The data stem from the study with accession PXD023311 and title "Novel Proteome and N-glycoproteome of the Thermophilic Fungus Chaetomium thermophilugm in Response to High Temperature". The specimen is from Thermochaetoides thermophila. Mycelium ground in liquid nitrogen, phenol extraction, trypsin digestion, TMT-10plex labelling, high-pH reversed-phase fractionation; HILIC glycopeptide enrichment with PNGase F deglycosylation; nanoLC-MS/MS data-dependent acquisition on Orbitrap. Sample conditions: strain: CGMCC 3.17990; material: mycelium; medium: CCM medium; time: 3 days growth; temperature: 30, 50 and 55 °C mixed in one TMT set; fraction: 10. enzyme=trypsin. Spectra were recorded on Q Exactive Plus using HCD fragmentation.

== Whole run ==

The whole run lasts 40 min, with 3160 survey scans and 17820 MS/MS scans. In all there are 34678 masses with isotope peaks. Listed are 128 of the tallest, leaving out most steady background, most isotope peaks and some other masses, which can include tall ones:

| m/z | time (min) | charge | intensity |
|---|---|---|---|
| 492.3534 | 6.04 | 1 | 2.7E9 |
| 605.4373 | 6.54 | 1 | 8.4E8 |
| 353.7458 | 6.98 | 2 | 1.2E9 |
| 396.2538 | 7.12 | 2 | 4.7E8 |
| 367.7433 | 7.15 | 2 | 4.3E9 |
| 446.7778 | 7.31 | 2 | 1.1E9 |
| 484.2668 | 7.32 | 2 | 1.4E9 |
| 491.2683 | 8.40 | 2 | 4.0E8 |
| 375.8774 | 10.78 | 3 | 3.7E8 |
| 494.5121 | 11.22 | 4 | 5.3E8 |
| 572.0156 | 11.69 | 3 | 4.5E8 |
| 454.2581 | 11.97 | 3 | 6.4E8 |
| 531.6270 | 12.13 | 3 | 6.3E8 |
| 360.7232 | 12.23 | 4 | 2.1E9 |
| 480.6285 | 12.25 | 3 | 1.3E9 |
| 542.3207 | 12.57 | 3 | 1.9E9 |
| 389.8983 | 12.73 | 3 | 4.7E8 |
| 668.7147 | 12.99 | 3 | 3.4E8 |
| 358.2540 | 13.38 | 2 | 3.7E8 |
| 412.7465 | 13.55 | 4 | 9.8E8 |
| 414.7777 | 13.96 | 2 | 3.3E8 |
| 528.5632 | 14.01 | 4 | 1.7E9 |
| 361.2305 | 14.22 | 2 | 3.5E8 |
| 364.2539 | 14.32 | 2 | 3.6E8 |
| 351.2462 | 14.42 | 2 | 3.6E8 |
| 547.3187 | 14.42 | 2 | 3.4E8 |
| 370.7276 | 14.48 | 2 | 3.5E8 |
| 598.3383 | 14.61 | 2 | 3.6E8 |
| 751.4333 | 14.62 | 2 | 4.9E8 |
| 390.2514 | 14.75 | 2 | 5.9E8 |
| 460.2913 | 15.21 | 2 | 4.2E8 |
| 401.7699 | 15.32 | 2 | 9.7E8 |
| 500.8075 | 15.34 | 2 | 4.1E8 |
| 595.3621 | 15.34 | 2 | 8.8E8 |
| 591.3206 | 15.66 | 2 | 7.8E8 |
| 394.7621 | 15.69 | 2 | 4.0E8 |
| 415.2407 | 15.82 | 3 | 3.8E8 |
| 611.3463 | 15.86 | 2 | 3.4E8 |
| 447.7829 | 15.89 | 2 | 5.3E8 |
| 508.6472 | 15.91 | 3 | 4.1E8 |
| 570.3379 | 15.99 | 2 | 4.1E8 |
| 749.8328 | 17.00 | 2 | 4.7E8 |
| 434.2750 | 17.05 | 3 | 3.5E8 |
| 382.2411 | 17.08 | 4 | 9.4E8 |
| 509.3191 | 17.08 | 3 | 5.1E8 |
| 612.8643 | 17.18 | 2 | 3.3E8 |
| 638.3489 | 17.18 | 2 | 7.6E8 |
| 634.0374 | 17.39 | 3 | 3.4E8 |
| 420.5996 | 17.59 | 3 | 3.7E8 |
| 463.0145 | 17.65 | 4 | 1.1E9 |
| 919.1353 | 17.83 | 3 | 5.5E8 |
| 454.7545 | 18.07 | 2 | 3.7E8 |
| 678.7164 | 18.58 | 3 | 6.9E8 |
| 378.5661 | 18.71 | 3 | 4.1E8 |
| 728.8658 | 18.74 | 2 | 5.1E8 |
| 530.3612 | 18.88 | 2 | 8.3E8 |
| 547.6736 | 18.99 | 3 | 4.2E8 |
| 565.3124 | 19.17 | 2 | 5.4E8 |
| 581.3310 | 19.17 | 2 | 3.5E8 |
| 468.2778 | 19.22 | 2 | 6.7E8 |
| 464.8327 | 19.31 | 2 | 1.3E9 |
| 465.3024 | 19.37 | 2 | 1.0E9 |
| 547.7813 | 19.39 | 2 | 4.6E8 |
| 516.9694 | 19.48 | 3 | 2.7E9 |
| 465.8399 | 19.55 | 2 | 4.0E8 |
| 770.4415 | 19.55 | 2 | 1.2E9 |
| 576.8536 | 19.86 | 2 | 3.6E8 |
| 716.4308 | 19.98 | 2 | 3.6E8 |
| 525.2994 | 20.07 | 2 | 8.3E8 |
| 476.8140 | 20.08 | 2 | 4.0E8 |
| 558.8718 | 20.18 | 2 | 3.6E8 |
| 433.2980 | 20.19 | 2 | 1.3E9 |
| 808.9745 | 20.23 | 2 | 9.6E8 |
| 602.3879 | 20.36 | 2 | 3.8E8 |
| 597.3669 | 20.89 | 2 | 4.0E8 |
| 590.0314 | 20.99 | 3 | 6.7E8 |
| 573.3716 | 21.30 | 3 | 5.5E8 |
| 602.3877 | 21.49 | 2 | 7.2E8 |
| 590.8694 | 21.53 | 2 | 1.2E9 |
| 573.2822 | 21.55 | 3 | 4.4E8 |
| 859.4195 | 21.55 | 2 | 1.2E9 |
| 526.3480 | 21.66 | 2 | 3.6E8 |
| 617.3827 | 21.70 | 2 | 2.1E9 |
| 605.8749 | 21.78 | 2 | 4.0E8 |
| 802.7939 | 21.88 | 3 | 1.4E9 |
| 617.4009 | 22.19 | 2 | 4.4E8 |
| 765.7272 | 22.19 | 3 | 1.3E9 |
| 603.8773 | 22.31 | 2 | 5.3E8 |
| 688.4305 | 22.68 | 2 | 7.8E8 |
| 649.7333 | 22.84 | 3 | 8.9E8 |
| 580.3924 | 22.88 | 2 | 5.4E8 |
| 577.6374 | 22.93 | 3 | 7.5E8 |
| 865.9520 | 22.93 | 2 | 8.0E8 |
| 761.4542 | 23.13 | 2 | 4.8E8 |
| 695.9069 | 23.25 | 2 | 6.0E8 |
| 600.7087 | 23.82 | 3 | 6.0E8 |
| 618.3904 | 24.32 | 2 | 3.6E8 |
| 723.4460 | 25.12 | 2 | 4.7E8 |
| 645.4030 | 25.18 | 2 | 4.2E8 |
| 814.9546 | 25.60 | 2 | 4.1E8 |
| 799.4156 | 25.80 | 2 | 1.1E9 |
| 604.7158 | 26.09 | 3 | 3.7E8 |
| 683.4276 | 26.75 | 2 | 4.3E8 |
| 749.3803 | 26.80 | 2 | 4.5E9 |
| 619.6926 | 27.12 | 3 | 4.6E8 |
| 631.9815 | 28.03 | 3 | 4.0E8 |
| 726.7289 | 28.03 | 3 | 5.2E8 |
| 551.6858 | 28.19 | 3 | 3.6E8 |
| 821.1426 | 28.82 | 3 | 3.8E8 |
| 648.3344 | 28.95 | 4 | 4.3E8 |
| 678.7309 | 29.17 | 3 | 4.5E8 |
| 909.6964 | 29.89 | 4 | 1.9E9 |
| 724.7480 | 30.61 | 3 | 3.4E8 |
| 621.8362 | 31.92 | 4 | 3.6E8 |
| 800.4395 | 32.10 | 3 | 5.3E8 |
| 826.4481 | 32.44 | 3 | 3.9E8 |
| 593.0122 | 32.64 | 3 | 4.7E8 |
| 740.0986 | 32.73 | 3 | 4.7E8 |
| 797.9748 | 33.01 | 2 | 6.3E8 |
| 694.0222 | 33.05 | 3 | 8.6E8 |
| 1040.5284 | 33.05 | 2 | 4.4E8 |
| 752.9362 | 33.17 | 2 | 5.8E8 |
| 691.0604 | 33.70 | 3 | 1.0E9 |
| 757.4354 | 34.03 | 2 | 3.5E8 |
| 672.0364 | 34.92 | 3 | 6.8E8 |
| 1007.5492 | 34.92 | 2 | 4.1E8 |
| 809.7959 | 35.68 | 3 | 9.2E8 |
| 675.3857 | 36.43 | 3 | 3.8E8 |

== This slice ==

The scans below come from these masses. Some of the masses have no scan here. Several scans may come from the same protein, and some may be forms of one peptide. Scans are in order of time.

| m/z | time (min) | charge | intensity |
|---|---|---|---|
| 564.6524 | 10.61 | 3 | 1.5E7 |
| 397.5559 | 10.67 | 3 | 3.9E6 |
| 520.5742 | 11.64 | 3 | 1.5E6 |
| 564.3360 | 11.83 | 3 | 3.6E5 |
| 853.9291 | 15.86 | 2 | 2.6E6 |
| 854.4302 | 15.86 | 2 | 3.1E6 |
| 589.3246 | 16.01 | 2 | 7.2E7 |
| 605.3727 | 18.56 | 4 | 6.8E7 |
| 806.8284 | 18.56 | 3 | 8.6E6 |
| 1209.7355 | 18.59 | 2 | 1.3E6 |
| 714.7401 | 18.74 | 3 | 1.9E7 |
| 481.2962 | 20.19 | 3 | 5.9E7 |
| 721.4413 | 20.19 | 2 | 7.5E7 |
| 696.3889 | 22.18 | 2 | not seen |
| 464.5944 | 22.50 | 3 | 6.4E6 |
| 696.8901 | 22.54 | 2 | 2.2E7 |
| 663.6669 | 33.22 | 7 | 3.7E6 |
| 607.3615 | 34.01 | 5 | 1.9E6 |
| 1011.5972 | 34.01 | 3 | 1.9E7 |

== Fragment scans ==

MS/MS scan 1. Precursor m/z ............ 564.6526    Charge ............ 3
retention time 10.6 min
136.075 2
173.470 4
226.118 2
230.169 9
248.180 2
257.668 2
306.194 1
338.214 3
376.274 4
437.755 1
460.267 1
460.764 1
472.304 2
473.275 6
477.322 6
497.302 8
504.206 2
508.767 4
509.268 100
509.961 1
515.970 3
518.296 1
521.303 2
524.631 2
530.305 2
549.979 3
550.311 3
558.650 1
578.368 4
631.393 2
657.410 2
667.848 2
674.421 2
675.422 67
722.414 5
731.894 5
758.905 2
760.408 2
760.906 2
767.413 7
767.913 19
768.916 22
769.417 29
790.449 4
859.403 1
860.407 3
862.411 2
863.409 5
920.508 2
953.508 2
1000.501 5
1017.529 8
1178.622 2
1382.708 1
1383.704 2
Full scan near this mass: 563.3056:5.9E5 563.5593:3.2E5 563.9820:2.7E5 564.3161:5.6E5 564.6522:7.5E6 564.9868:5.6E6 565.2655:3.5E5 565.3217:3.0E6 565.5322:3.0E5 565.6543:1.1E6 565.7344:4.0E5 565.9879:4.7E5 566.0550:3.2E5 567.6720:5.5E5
Proposed peptide: (tmt)-AGRPQYDPTTK(tmt)
Match probability: 99%
Source protein: DUF788 domain-containing protein (CTHT_0022670, G0S4F9, Chaetomium thermophilum)
Peak assignments: [(136.075, "Y immonium"), (226.118, "internal PQ"), (230.169, "whole tag"), (257.668, "b3++"), (306.194, "b4++"), (338.214, "y4++"), (376.274, "y1+"), (477.322, "y2+"), (497.302, "b3-NH3+"), (504.206, "internal PQYD"), (509.268, "b7++"), (558.650, "parent-H2O+++"), (578.368, "y3+"), (657.410, "y4-H2O+"), (675.422, "y4+"), (722.414, "b5-NH3+"), (790.449, "y5+"), (953.508, "y6+"), (1000.501, "b7-NH3+"), (1017.529, "b7+"), (1178.622, "y8+")]

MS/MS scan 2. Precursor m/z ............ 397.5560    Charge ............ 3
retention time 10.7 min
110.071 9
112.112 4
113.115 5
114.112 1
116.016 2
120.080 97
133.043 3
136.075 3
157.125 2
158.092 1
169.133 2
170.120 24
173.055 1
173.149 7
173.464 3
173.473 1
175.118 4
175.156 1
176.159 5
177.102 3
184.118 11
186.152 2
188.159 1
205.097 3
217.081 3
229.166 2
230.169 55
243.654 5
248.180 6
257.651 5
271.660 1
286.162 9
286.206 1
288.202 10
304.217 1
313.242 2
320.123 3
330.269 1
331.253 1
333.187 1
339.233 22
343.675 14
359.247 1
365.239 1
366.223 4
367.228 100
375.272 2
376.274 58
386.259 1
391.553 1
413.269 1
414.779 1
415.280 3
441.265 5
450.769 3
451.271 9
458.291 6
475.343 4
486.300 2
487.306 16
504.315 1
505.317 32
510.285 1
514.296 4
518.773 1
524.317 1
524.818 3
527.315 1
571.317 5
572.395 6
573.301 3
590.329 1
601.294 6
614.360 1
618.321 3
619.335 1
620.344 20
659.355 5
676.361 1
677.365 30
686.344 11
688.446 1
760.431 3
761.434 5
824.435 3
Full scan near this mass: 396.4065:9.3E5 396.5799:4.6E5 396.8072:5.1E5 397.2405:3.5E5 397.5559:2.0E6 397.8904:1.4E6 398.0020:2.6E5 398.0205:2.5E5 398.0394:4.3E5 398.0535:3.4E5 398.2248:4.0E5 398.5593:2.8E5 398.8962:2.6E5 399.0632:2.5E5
Proposed peptide: no confident match

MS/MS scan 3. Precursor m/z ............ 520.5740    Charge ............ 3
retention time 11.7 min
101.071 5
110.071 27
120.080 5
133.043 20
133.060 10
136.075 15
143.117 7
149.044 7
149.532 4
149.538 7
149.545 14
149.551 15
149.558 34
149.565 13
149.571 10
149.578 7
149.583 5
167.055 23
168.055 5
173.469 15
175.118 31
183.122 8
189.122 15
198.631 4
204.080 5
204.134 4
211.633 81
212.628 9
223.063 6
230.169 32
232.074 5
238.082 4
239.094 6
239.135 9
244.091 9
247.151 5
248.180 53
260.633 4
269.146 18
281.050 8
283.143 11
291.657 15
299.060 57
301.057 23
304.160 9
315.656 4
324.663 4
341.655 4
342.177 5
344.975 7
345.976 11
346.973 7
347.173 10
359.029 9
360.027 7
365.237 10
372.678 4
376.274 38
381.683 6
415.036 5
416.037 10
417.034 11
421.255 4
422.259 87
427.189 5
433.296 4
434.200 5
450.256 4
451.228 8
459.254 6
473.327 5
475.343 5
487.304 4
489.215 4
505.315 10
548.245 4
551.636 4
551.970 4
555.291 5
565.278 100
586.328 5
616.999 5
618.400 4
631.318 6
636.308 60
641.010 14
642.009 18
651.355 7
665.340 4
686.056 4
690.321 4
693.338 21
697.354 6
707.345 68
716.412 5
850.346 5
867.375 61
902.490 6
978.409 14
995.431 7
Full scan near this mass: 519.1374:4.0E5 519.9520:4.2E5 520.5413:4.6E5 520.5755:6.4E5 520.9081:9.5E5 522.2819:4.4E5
Proposed peptide: (tmt)-YD(cam)QC(cam)AANFER
Match probability: 65%
Alternatives: another sequence or form [35%]
Source protein: Glutathione S-transferase-like protein (CTHT_0020140, G0S391, Chaetomium thermophilum), if the peptide is right
Peak assignments: [(101.071, "Q immonium"), (120.080, "F immonium"), (133.043, "C(cam) immonium"), (136.075, "Y immonium"), (175.118, "y1+"), (230.169, "whole tag"), (283.143, "y4++"), (304.160, "y2+"), (365.237, "a1+"), (451.228, "y3+"), (489.215, "y8-H2O++"), (548.245, "y4-NH3+"), (565.278, "b2+"), (636.308, "y5+"), (665.340, "a3+"), (690.321, "y6-NH3+"), (693.338, "b3+"), (707.345, "y6+"), (850.346, "y7-NH3+"), (867.375, "y7+"), (978.409, "b6-NH3+")]

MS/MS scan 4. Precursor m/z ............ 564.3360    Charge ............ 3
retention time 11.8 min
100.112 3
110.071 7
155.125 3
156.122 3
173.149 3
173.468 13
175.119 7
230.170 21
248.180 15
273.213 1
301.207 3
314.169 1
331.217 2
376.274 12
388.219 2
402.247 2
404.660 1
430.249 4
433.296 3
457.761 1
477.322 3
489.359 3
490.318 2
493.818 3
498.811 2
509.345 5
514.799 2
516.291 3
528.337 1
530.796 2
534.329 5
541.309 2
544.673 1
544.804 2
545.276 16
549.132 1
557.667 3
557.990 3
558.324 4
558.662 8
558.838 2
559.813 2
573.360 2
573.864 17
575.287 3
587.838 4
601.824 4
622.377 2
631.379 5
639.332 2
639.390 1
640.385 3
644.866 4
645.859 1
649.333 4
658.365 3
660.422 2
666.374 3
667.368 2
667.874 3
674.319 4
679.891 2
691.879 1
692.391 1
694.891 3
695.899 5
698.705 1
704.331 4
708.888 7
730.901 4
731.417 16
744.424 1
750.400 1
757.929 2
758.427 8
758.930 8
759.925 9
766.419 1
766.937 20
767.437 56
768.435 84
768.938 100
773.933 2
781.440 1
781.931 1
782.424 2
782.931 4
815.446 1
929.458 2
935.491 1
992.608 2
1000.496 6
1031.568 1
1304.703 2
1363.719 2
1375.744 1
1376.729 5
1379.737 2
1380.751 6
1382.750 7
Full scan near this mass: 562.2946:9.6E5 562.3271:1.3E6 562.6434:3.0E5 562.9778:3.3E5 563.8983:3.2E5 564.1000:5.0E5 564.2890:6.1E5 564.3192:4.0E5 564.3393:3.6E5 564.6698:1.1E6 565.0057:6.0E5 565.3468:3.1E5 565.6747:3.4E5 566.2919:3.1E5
Proposed peptide: (tmt)-AEDEK(tmt)GNLK(tmt)
Match probability: 99%
Source protein: Putative U4/U6 small nuclear ribonucleoprotein (CTHT_0002950, G0RZH2, Chaetomium thermophilum)
Peak assignments: [(230.170, "whole tag"), (273.213, "a1+"), (301.207, "b1+"), (376.274, "y1+"), (430.249, "b2+"), (489.359, "y2+"), (509.345, "y5++"), (516.291, "b5++"), (544.804, "b6++"), (545.276, "b3+"), (558.662, "parent-NH3+++"), (573.864, "y6++"), (601.824, "b7++"), (622.377, "y7-H2O++"), (631.379, "y7++"), (658.365, "b8++"), (660.422, "y4+"), (674.319, "b4+"), (695.899, "y8++"), (1031.568, "b5+")]

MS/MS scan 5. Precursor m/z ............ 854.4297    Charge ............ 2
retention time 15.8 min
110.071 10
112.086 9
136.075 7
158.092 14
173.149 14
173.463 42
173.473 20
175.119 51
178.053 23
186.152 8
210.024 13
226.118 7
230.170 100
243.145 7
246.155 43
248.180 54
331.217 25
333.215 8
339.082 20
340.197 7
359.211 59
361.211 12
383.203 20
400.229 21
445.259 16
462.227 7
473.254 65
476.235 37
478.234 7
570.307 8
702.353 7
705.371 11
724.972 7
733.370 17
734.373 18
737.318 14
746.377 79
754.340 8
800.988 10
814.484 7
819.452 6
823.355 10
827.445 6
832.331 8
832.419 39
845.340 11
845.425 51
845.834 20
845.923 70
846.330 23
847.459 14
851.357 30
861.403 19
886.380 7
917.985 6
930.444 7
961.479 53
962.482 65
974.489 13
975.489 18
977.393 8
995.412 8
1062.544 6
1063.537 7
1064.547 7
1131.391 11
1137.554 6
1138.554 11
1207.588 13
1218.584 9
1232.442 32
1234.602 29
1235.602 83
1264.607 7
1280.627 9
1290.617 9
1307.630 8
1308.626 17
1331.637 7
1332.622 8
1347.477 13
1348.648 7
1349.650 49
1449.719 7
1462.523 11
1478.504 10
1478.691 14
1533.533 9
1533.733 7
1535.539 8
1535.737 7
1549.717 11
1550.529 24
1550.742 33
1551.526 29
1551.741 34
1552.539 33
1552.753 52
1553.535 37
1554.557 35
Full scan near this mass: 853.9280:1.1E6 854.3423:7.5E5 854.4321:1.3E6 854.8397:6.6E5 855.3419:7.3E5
Proposed peptide: (tmt)-ENPYLDTSGTPAGR as its M+1 isotope
Match probability: 99%
Source protein: Putative U4/U6 small nuclear ribonucleoprotein (CTHT_0002950, G0RZH2, Chaetomium thermophilum)
Peak assignments: [(112.086, "R-NH3 immonium"), (136.075, "Y immonium"), (158.092, "y1-NH3+"), (175.119, "y1+"), (226.118, "internal PAG"), (230.170, "whole tag"), (331.217, "a1+"), (359.211, "b1+"), (383.203, "y4-NH3+"), (400.229, "y4+"), (445.259, "a2+"), (473.254, "b2+"), (570.307, "b3+"), (705.371, "a4+"), (733.370, "b4+"), (734.373, "b4+ iso1"), (746.377, "y8+"), (861.403, "y9+"), (961.479, "b6+"), (962.482, "b6+ iso1"), (974.489, "y10+"), (975.489, "y10+ iso1"), (1137.554, "y11+"), (1138.554, "y11+ iso1"), (1234.602, "y12+"), (1235.602, "y12+ iso1"), (1307.630, "b10+"), (1308.626, "b10+ iso1"), (1348.648, "y13+"), (1349.650, "y13+ iso1")]

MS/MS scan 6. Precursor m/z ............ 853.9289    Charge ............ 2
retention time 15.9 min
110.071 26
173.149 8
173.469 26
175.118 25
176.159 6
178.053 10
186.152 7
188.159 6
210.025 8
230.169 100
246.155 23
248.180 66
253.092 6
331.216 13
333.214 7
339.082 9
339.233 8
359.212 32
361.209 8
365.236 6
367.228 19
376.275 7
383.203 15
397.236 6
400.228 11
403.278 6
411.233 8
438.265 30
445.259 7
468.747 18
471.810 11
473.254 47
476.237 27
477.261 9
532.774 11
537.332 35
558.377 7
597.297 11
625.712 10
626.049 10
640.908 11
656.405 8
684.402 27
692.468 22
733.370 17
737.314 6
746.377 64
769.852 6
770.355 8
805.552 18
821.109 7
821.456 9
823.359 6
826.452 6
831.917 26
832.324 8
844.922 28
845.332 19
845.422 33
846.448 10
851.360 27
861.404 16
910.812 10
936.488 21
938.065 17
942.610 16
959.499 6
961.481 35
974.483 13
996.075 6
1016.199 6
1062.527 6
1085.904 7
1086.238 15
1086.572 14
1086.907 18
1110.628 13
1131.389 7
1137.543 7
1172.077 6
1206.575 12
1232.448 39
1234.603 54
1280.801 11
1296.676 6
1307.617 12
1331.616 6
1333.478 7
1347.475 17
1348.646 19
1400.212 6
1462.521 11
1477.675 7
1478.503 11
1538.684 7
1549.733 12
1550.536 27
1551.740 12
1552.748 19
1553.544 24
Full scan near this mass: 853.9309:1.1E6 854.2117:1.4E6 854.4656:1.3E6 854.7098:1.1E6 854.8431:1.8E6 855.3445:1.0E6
Proposed peptide: (tmt)-ENPYLDTSGTPAGR
Match probability: 99%
Source protein: Putative U4/U6 small nuclear ribonucleoprotein (CTHT_0002950, G0RZH2, Chaetomium thermophilum)
Peak assignments: [(175.118, "y1+"), (230.169, "whole tag"), (331.216, "a1+"), (359.212, "b1+"), (383.203, "y4-NH3+"), (400.228, "y4+"), (445.259, "a2+"), (473.254, "b2+"), (733.370, "b4+"), (746.377, "y8+"), (844.922, "parent-H2O++"), (845.422, "parent-NH3++"), (846.448, "b5+"), (861.404, "y9+"), (961.481, "b6+"), (974.483, "y10+"), (1062.527, "b7+"), (1137.543, "y11+"), (1206.575, "b9+"), (1234.603, "y12+"), (1307.617, "b10+"), (1331.616, "y13-NH3+"), (1348.646, "y13+")]

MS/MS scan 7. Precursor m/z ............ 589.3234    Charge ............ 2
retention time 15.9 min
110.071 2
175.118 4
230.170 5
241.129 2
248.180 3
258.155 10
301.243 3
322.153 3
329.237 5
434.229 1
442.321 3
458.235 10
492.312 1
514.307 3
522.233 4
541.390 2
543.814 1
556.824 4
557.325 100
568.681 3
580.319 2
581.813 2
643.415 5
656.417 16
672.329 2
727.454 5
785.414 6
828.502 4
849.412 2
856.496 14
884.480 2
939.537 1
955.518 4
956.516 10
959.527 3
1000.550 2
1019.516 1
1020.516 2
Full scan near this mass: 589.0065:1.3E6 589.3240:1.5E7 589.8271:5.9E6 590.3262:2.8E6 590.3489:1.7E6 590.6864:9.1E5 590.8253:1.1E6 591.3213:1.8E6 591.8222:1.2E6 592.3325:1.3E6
Proposed peptide: (tmt)-VLVDAEM(ox)R
Match probability: 99%
Source protein: Glutathione S-transferase-like protein (CTHT_0020140, G0S391, Chaetomium thermophilum)
Peak assignments: [(175.118, "y1+"), (230.170, "whole tag"), (258.155, "y2-CH4SO+"), (301.243, "a1+"), (322.153, "y2+"), (329.237, "b1+"), (442.321, "b2+"), (458.235, "y4-CH4SO+"), (522.233, "y4+"), (541.390, "b3+"), (557.325, "parent-CH4SO++"), (580.319, "parent-H2O++"), (656.417, "b4+"), (672.329, "y6-CH4SO+"), (727.454, "b5+"), (785.414, "y7-CH4SO+"), (828.502, "a6+"), (849.412, "y7+"), (856.496, "b6+"), (939.537, "b7-CH4SO+")]

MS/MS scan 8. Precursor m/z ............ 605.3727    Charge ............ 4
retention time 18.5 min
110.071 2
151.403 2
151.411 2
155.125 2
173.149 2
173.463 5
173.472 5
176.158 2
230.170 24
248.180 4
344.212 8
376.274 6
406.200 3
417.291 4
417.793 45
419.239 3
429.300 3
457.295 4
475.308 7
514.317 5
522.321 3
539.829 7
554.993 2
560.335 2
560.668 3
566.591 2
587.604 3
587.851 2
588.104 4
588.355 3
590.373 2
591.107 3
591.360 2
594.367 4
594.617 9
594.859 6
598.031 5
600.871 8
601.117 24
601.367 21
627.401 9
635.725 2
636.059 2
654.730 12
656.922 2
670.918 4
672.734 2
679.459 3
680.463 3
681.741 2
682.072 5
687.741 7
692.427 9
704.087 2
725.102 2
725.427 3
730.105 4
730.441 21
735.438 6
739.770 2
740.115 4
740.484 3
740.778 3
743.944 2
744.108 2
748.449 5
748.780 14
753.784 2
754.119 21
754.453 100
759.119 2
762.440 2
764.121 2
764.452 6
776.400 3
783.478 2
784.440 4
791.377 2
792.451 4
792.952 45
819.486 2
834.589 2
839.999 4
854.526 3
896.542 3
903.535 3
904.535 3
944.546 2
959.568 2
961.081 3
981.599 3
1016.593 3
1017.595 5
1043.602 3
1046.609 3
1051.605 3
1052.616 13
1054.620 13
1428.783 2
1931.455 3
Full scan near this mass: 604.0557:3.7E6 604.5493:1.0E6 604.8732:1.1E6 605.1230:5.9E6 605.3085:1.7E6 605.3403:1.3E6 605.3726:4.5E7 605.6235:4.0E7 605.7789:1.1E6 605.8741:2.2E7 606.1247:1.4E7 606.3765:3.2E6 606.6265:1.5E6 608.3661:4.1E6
Proposed peptide: (tmt)-NLGLLNK(tmt)EEDTK(tmt)K(tmt)
Match probability: 99%
Source protein: NADH dehydrogenase [ubiquinone] iron-sulfur protein 5 (CTHT_0065020, G0SG48, Chaetomium thermophilum)
Peak assignments: [(230.170, "whole tag"), (344.212, "b1+"), (376.274, "y1+"), (417.793, "y3++"), (429.300, "a2+"), (457.295, "b2+"), (475.308, "y4++"), (514.317, "b3+"), (522.321, "y7+++"), (539.829, "y5++"), (560.335, "y8+++"), (560.668, "y8+++ iso1"), (598.031, "y9+++"), (600.871, "parent-H2O++++"), (601.117, "parent-NH3++++"), (601.367, "parent-NH3++++ iso1"), (627.401, "b4+"), (635.725, "y10+++"), (636.059, "y10+++ iso1"), (654.730, "y11+++"), (670.918, "b8++"), (681.741, "b12+++"), (692.427, "y12+++"), (735.438, "b9++"), (740.484, "b5+"), (784.440, "b10-NH3++"), (792.952, "b10++"), (839.999, "y8++"), (854.526, "b6+"), (896.542, "y9++"), (981.599, "y11++")]

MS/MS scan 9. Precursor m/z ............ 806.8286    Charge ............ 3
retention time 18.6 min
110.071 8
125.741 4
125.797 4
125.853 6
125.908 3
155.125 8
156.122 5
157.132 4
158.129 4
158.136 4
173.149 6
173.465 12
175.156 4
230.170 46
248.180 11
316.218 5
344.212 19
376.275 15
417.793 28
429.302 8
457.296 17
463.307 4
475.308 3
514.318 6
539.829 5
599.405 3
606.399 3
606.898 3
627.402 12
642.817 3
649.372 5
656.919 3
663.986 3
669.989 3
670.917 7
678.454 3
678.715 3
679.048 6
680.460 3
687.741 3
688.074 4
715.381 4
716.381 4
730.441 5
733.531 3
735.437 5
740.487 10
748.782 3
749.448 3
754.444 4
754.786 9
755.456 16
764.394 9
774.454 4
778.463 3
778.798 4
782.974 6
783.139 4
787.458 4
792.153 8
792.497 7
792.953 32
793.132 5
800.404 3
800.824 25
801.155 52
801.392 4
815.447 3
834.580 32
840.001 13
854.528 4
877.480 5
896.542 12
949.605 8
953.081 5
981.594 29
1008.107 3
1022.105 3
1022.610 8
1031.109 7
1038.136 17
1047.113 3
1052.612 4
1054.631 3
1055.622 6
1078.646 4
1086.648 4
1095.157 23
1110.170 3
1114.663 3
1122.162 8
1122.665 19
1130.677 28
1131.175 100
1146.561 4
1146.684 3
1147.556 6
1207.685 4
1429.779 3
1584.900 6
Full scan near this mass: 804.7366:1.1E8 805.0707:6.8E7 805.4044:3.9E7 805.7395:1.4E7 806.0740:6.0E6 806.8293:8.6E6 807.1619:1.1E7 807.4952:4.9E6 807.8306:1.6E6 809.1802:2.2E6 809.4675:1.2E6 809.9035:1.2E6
The same neutral mass as scan 8, in a different charge state and at about the same time. The peaks in common include that scan's b10++, y1+, y3++, y4++, y5++, y8++, y9++ and y11++.
Proposed peptide: (tmt)-NLGLLNK(tmt)EEDTK(tmt)K(tmt)
Match probability: 99%
Source protein: NADH dehydrogenase [ubiquinone] iron-sulfur protein 5 (CTHT_0065020, G0SG48, Chaetomium thermophilum)
Peak assignments: [(230.170, "whole tag"), (316.218, "a1+"), (344.212, "b1+"), (376.275, "y1+"), (417.793, "y3++"), (429.302, "a2+"), (457.296, "b2+"), (475.308, "y4++"), (514.318, "b3+"), (539.829, "y5++"), (599.405, "a4+"), (606.399, "b7++"), (606.898, "b7++ iso1"), (627.402, "b4+"), (670.917, "b8++"), (733.531, "y2+"), (735.437, "b9++"), (740.487, "b5+"), (782.974, "y7++"), (792.953, "b10++"), (800.824, "parent-H2O+++"), (801.155, "parent-NH3+++"), (834.580, "y3+"), (840.001, "y8++"), (854.528, "b6+"), (896.542, "y9++"), (949.605, "y4+"), (953.081, "y10++"), (981.594, "y11++"), (1022.105, "b12++"), (1038.136, "y12++"), (1078.646, "y5+"), (1207.685, "y6+"), (1584.900, "b10+")]

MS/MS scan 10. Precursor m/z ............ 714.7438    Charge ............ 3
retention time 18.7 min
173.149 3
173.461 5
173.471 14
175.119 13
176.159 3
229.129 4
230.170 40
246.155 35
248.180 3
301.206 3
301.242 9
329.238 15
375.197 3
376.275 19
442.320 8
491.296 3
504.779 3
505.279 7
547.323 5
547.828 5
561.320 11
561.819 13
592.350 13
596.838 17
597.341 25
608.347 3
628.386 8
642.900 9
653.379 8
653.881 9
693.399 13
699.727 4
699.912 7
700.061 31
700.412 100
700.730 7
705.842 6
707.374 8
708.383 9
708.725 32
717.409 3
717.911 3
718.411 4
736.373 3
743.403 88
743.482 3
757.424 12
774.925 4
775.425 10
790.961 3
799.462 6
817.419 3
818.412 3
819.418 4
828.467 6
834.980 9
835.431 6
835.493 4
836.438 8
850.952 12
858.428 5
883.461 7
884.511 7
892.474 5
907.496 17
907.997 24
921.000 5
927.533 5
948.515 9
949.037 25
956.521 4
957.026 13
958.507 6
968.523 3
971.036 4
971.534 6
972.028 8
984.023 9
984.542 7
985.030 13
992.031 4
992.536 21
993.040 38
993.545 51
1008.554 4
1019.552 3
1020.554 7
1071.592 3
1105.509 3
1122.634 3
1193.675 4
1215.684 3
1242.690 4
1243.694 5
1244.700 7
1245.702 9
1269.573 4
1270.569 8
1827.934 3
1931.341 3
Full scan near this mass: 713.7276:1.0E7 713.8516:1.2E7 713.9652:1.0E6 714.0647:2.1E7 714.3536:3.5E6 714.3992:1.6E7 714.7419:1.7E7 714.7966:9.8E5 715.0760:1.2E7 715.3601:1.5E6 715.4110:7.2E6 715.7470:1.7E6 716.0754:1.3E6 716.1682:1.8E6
Proposed peptide: (tmt)-VLGEEAVK(tmt)DPTAVEAR
Match probability: 99%
Source protein: Putative U4/U6 small nuclear ribonucleoprotein (CTHT_0002950, G0RZH2, Chaetomium thermophilum)
Peak assignments: [(175.119, "y1+"), (229.129, "y2-NH3+"), (230.170, "whole tag"), (246.155, "y2+"), (301.242, "a1+"), (329.238, "b1+"), (375.197, "y3+"), (442.320, "b2+"), (608.347, "y9++"), (628.386, "b4+"), (642.900, "b8++"), (693.399, "y11++"), (700.412, "b9++"), (743.403, "y7+"), (757.424, "b5+"), (799.462, "b11++"), (828.467, "b6+"), (834.980, "b12++"), (850.952, "y14++"), (858.428, "y8+"), (884.511, "b13++"), (907.496, "y15++"), (907.997, "y15++ iso1"), (927.533, "b7+"), (949.037, "b14++"), (1215.684, "y9+")]

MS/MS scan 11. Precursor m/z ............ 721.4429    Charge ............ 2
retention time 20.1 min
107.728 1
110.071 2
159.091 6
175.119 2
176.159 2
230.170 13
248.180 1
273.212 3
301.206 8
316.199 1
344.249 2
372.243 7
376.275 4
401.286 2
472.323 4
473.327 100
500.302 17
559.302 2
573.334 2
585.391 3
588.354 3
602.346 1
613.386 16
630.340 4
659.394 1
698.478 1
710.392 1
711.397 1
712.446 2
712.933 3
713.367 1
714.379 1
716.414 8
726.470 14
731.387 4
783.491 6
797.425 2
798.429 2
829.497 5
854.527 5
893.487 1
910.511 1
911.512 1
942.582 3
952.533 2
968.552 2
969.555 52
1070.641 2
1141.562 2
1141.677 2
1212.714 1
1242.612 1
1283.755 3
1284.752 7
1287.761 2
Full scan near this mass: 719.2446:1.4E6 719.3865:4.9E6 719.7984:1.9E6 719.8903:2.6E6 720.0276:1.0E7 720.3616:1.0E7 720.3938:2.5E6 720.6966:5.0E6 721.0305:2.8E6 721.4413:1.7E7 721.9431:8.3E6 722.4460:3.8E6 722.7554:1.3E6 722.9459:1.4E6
Proposed peptide: (tmt)-AAQLLGADPK(tmt)
Match probability: 99%
Source protein: Glutathione S-transferase-like protein (CTHT_0020140, G0S391, Chaetomium thermophilum)
Peak assignments: [(230.170, "whole tag"), (273.212, "a1+"), (301.206, "b1+"), (344.249, "a2+"), (372.243, "b2+"), (376.275, "y1+"), (473.327, "y2+"), (500.302, "b3+"), (585.391, "a4+"), (588.354, "y3+"), (613.386, "b4+"), (659.394, "y4+"), (698.478, "a5+"), (712.933, "parent-NH3++"), (716.414, "y5+"), (726.470, "b5+"), (783.491, "b6+"), (829.497, "y6+"), (854.527, "b7+"), (942.582, "y7+"), (952.533, "b8-NH3+"), (969.555, "b8+"), (1070.641, "y8+"), (1141.677, "y9+")]

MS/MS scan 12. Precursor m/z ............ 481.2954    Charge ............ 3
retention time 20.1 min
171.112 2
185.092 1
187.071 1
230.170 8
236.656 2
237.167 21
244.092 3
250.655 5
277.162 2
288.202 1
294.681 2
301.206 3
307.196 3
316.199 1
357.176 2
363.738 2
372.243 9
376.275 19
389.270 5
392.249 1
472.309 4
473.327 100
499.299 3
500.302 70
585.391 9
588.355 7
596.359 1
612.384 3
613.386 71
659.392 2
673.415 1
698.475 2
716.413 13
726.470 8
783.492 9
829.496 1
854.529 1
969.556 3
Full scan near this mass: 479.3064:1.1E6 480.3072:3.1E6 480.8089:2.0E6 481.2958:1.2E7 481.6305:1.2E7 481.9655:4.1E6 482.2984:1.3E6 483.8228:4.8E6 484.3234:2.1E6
Same neutral mass as scan 11, at another charge and at about the same time. Recurring here: scan 11's b7+, b8+, y1+, y2+, y3+, y4+, y5+ and y6+.
Proposed peptide: (tmt)-AAQLLGADPK(tmt)
Match probability: 99%
Source protein: Glutathione S-transferase-like protein (CTHT_0020140, G0S391, Chaetomium thermophilum)
Peak assignments: [(171.112, "internal LG"), (187.071, "internal AD"), (230.170, "whole tag"), (237.167, "y2++"), (244.092, "internal GAD"), (294.681, "y3++"), (301.206, "b1+"), (357.176, "internal LGAD"), (372.243, "b2+"), (376.275, "y1+"), (472.309, "a3+"), (473.327, "y2+"), (500.302, "b3+"), (585.391, "a4+"), (588.355, "y3+"), (596.359, "b4-NH3+"), (613.386, "b4+"), (659.392, "y4+"), (698.475, "a5+"), (716.413, "y5+"), (726.470, "b5+"), (783.492, "b6+"), (829.496, "y6+"), (854.529, "b7+"), (969.556, "b8+")]

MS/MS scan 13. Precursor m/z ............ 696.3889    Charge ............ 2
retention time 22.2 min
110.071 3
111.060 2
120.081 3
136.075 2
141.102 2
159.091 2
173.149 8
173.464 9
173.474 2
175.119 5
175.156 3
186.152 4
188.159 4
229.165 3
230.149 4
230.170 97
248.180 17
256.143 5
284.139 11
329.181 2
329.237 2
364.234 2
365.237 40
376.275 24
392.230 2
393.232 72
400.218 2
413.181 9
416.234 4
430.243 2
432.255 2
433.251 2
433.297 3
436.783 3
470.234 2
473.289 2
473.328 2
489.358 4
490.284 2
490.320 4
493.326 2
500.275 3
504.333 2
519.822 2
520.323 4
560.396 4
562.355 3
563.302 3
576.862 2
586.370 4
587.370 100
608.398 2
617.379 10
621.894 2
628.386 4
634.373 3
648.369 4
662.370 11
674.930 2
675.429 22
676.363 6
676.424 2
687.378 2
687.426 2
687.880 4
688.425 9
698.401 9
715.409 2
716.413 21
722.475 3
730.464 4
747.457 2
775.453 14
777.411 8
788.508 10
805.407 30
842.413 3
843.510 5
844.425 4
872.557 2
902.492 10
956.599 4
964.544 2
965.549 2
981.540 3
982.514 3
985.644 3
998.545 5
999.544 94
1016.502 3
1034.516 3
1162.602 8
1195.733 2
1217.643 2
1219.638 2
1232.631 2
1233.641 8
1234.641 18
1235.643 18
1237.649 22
Proposed peptide: (tmt)-YPWEPNK(tmt)
Match probability: 99%
Source protein: NADH-cytochrome b5 reductase (CTHT_0060350, G0SF05, Chaetomium thermophilum)
Peak assignments: [(136.075, "Y immonium"), (159.091, "W immonium"), (230.170, "whole tag"), (256.143, "internal PW-CO"), (284.139, "internal PW"), (365.237, "a1+"), (376.275, "y1+"), (393.232, "b1+"), (413.181, "internal PWE"), (473.289, "y2-NH3+"), (490.284, "b2+"), (490.320, "y2+"), (500.275, "y6++"), (587.370, "y3+"), (648.369, "a3+"), (676.363, "b3+"), (687.378, "parent-H2O++"), (687.880, "parent-NH3++"), (698.401, "y4-H2O+"), (716.413, "y4+"), (777.411, "a4+"), (805.407, "b4+"), (902.492, "y5+"), (981.540, "y6-H2O+"), (982.514, "y6-NH3+"), (999.544, "y6+"), (1016.502, "b6+")]

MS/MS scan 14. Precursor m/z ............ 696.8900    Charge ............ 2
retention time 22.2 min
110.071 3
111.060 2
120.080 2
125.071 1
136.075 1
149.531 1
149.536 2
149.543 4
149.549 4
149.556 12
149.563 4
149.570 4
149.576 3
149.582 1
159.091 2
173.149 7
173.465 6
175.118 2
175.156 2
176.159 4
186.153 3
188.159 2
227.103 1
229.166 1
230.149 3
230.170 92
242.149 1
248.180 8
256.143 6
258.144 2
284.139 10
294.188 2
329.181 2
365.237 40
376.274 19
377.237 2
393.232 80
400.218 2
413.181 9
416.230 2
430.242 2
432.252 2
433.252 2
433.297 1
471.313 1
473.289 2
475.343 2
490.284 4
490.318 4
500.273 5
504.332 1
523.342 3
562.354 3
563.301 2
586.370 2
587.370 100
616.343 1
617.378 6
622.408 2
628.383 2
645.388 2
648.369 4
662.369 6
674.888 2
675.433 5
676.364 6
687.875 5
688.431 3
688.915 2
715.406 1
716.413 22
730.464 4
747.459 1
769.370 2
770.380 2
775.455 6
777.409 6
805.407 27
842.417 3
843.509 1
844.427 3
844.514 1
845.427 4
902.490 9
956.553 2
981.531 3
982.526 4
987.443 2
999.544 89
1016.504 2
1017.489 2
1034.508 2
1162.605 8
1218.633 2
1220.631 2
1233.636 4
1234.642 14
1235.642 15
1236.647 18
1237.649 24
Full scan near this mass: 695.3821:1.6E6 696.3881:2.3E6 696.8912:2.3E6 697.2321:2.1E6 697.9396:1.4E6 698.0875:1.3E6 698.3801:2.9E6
Proposed peptide: (tmt)-YPWEPNK(tmt) as its M+1 isotope
Match probability: 99%
Source protein: NADH-cytochrome b5 reductase (CTHT_0060350, G0SF05, Chaetomium thermophilum)
Peak assignments: [(136.075, "Y immonium"), (159.091, "W immonium"), (227.103, "internal EP"), (230.170, "whole tag"), (256.143, "internal PW-CO"), (284.139, "internal PW"), (365.237, "a1+"), (376.274, "y1+"), (393.232, "b1+"), (413.181, "internal PWE"), (473.289, "y2-NH3+"), (490.284, "b2+"), (490.318, "y2+"), (500.273, "y6++"), (587.370, "y3+"), (648.369, "a3+"), (676.364, "b3+"), (687.875, "parent-NH3++"), (716.413, "y4+"), (777.409, "a4+"), (805.407, "b4+"), (902.490, "y5+"), (981.531, "y6-H2O+"), (982.526, "y6-H2O+ iso1"), (999.544, "y6+"), (1016.504, "b6+")]

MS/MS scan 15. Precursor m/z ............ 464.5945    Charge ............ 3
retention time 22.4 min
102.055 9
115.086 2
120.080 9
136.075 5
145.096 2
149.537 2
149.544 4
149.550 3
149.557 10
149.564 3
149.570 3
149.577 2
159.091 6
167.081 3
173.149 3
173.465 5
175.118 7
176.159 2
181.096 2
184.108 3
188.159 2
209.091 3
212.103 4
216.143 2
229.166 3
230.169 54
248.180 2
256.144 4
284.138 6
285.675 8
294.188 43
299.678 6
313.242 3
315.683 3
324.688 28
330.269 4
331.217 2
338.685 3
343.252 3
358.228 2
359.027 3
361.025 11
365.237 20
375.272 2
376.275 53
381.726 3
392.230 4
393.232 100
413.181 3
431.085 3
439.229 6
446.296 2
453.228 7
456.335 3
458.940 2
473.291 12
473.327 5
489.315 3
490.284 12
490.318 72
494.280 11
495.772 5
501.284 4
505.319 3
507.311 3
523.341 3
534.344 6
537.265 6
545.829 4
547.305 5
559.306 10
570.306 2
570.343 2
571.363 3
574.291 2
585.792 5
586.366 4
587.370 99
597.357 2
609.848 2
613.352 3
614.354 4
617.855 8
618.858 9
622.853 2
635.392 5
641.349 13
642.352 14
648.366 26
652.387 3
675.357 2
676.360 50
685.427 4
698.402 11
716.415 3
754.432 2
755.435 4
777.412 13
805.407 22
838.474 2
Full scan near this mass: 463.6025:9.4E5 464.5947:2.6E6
The same neutral mass as scan 13, in a different charge state and at about the same time. Recurring here: scan 13's b1+, b2+, b3+, b4+, y1+, y2+, y3+ and y4+.
Proposed peptide: (tmt)-YPWEPNK(tmt)
Match probability: 99%
Source protein: NADH-cytochrome b5 reductase (CTHT_0060350, G0SF05, Chaetomium thermophilum)
Peak assignments: [(102.055, "E immonium"), (136.075, "Y immonium"), (159.091, "W immonium"), (184.108, "internal PN-CO"), (212.103, "internal PN"), (230.169, "whole tag"), (256.144, "internal PW-CO"), (284.138, "internal PW"), (285.675, "y3-NH3++"), (294.188, "y3++"), (365.237, "a1+"), (376.275, "y1+"), (393.232, "b1+"), (413.181, "internal PWE"), (473.291, "y2-NH3+"), (490.284, "b2+"), (490.318, "y2+"), (570.343, "y3-NH3+"), (587.370, "y3+"), (648.366, "a3+"), (676.360, "b3+"), (698.402, "y4-H2O+"), (716.415, "y4+"), (777.412, "a4+"), (805.407, "b4+")]

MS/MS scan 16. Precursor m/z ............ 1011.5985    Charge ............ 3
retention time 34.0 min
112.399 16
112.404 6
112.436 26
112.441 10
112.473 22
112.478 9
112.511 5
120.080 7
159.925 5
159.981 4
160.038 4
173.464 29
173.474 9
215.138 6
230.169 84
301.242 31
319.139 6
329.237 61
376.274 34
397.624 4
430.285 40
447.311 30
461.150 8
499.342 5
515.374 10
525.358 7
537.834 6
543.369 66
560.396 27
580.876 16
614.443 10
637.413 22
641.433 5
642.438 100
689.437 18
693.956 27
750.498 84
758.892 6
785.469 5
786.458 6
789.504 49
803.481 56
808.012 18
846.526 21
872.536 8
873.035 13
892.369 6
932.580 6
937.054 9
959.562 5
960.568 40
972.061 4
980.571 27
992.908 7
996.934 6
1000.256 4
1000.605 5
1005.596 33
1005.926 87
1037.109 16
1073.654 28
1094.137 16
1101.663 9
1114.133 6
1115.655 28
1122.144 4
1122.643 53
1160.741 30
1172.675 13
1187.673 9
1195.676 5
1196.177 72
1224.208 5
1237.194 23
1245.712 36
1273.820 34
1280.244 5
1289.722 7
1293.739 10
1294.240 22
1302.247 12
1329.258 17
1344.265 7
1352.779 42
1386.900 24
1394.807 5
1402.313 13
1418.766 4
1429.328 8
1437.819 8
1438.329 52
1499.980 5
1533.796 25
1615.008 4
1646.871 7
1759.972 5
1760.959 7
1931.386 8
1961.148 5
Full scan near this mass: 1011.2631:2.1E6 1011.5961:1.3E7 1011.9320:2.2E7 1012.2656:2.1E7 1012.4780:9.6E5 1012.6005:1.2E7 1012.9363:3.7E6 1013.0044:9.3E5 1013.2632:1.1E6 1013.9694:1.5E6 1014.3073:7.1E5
Proposed peptide: (tmt)-VTLVFGNISEEDILLK(tmt)NELAK(tmt)
Match probability: 99%
Source protein: NADH-cytochrome b5 reductase (CTHT_0060350, G0SF05, Chaetomium thermophilum)
Peak assignments: [(120.080, "F immonium"), (215.138, "internal TL"), (230.169, "whole tag"), (301.242, "a1+"), (319.139, "internal FGN"), (329.237, "b1+"), (376.274, "y1+"), (430.285, "b2+"), (447.311, "y2+"), (461.150, "internal SEED"), (515.374, "a3+"), (525.358, "b3-H2O+"), (543.369, "b3+"), (560.396, "y3+"), (580.876, "y6++"), (614.443, "a4+"), (637.413, "y7++"), (642.438, "b4+"), (689.437, "y4+"), (693.956, "y8++"), (750.498, "y9++"), (785.469, "y5-H2O+"), (786.458, "y5-NH3+"), (789.504, "b5+"), (803.481, "y5+"), (808.012, "y10++"), (846.526, "b6+"), (872.536, "y11++"), (873.035, "y11++ iso1"), (932.580, "a7+"), (937.054, "y12++"), (960.568, "b7+"), (972.061, "y13-NH3++"), (980.571, "y13++"), (1005.596, "parent-H2O+++"), (1005.926, "parent-NH3+++"), (1037.109, "y14++"), (1073.654, "b8+"), (1094.137, "y15++"), (1114.133, "y16-NH3++"), (1115.655, "b16++"), (1122.643, "y16++"), (1160.741, "y6+"), (1172.675, "b17++"), (1187.673, "y17-NH3++"), (1196.177, "y17++"), (1237.194, "b18++"), (1245.712, "y18++"), (1273.820, "y7+"), (1289.722, "b10+"), (1293.739, "b19++"), (1294.240, "b19++ iso1"), (1302.247, "y19++"), (1329.258, "b20++"), (1344.265, "y20-NH3++"), (1352.779, "y20++"), (1386.900, "y8+"), (1418.766, "b11+"), (1499.980, "y9+"), (1533.796, "b12+"), (1615.008, "y10+"), (1646.871, "b13+"), (1759.972, "b14+")]

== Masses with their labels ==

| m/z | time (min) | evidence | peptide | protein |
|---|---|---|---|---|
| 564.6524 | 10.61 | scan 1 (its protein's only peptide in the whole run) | (tmt)-AGRPQYDPTTK(tmt) | DUF788 domain-containing protein (G0S4F9) (rests on one peptide) |
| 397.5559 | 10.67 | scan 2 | no label | - |
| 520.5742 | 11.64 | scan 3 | (tmt)-YD(cam)QC(cam)AANFER (uncertain) | Glutathione S-transferase-like protein (G0S391), if the peptide is right |
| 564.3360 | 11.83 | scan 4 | (tmt)-AEDEK(tmt)GNLK(tmt) | Putative U4/U6 small nuclear ribonucleoprotein (G0RZH2) |
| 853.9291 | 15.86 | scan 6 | (tmt)-ENPYLDTSGTPAGR | Putative U4/U6 small nuclear ribonucleoprotein (G0RZH2) |
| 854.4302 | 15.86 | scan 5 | (tmt)-ENPYLDTSGTPAGR as its M+1 isotope | Putative U4/U6 small nuclear ribonucleoprotein (G0RZH2) |
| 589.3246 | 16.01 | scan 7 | (tmt)-VLVDAEM(ox)R | Glutathione S-transferase-like protein (G0S391) |
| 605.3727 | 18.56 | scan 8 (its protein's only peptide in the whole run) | (tmt)-NLGLLNK(tmt)EEDTK(tmt)K(tmt) | NADH dehydrogenase [ubiquinone] iron-sulfur protein 5 (G0SG48) (rests on one peptide) |
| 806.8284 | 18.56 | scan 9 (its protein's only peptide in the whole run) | (tmt)-NLGLLNK(tmt)EEDTK(tmt)K(tmt) | NADH dehydrogenase [ubiquinone] iron-sulfur protein 5 (G0SG48) (rests on one peptide) |
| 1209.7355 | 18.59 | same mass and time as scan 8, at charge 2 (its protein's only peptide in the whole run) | (tmt)-NLGLLNK(tmt)EEDTK(tmt)K(tmt) | NADH dehydrogenase [ubiquinone] iron-sulfur protein 5 (G0SG48) (rests on one peptide) |
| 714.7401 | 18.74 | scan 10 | (tmt)-VLGEEAVK(tmt)DPTAVEAR | Putative U4/U6 small nuclear ribonucleoprotein (G0RZH2) |
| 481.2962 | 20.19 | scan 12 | (tmt)-AAQLLGADPK(tmt) | Glutathione S-transferase-like protein (G0S391) |
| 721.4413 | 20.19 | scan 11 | (tmt)-AAQLLGADPK(tmt) | Glutathione S-transferase-like protein (G0S391) |
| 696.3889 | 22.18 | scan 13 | (tmt)-YPWEPNK(tmt) | NADH-cytochrome b5 reductase (G0SF05) |
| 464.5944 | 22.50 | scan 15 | (tmt)-YPWEPNK(tmt) | NADH-cytochrome b5 reductase (G0SF05) |
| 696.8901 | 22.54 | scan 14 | (tmt)-YPWEPNK(tmt) as its M+1 isotope | NADH-cytochrome b5 reductase (G0SF05) |
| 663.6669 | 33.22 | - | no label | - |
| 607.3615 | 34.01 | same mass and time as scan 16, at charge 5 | (tmt)-VTLVFGNISEEDILLK(tmt)NELAK(tmt) | NADH-cytochrome b5 reductase (G0SF05) |
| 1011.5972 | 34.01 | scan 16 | (tmt)-VTLVFGNISEEDILLK(tmt)NELAK(tmt) | NADH-cytochrome b5 reductase (G0SF05) |

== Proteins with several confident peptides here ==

- Scans 4, 5, 6 and 10: 3 peptides of Putative U4/U6 small nuclear ribonucleoprotein (CTHT_0002950, G0RZH2, Chaetomium thermophilum). These scans cover residues 99-112, 273-288 and 416-424 of its 478 residues.
- Scans 7, 11 and 12: 2 peptides of Glutathione S-transferase-like protein (CTHT_0020140, G0S391, Chaetomium thermophilum). These scans cover residues 85-94 and 180-187 of its 222 residues. Scan 3 may belong here too.
- Scans 13, 14, 15 and 16: 2 peptides of NADH-cytochrome b5 reductase (CTHT_0060350, G0SF05, Chaetomium thermophilum). These scans cover residues 200-206 and 239-259 of its 349 residues.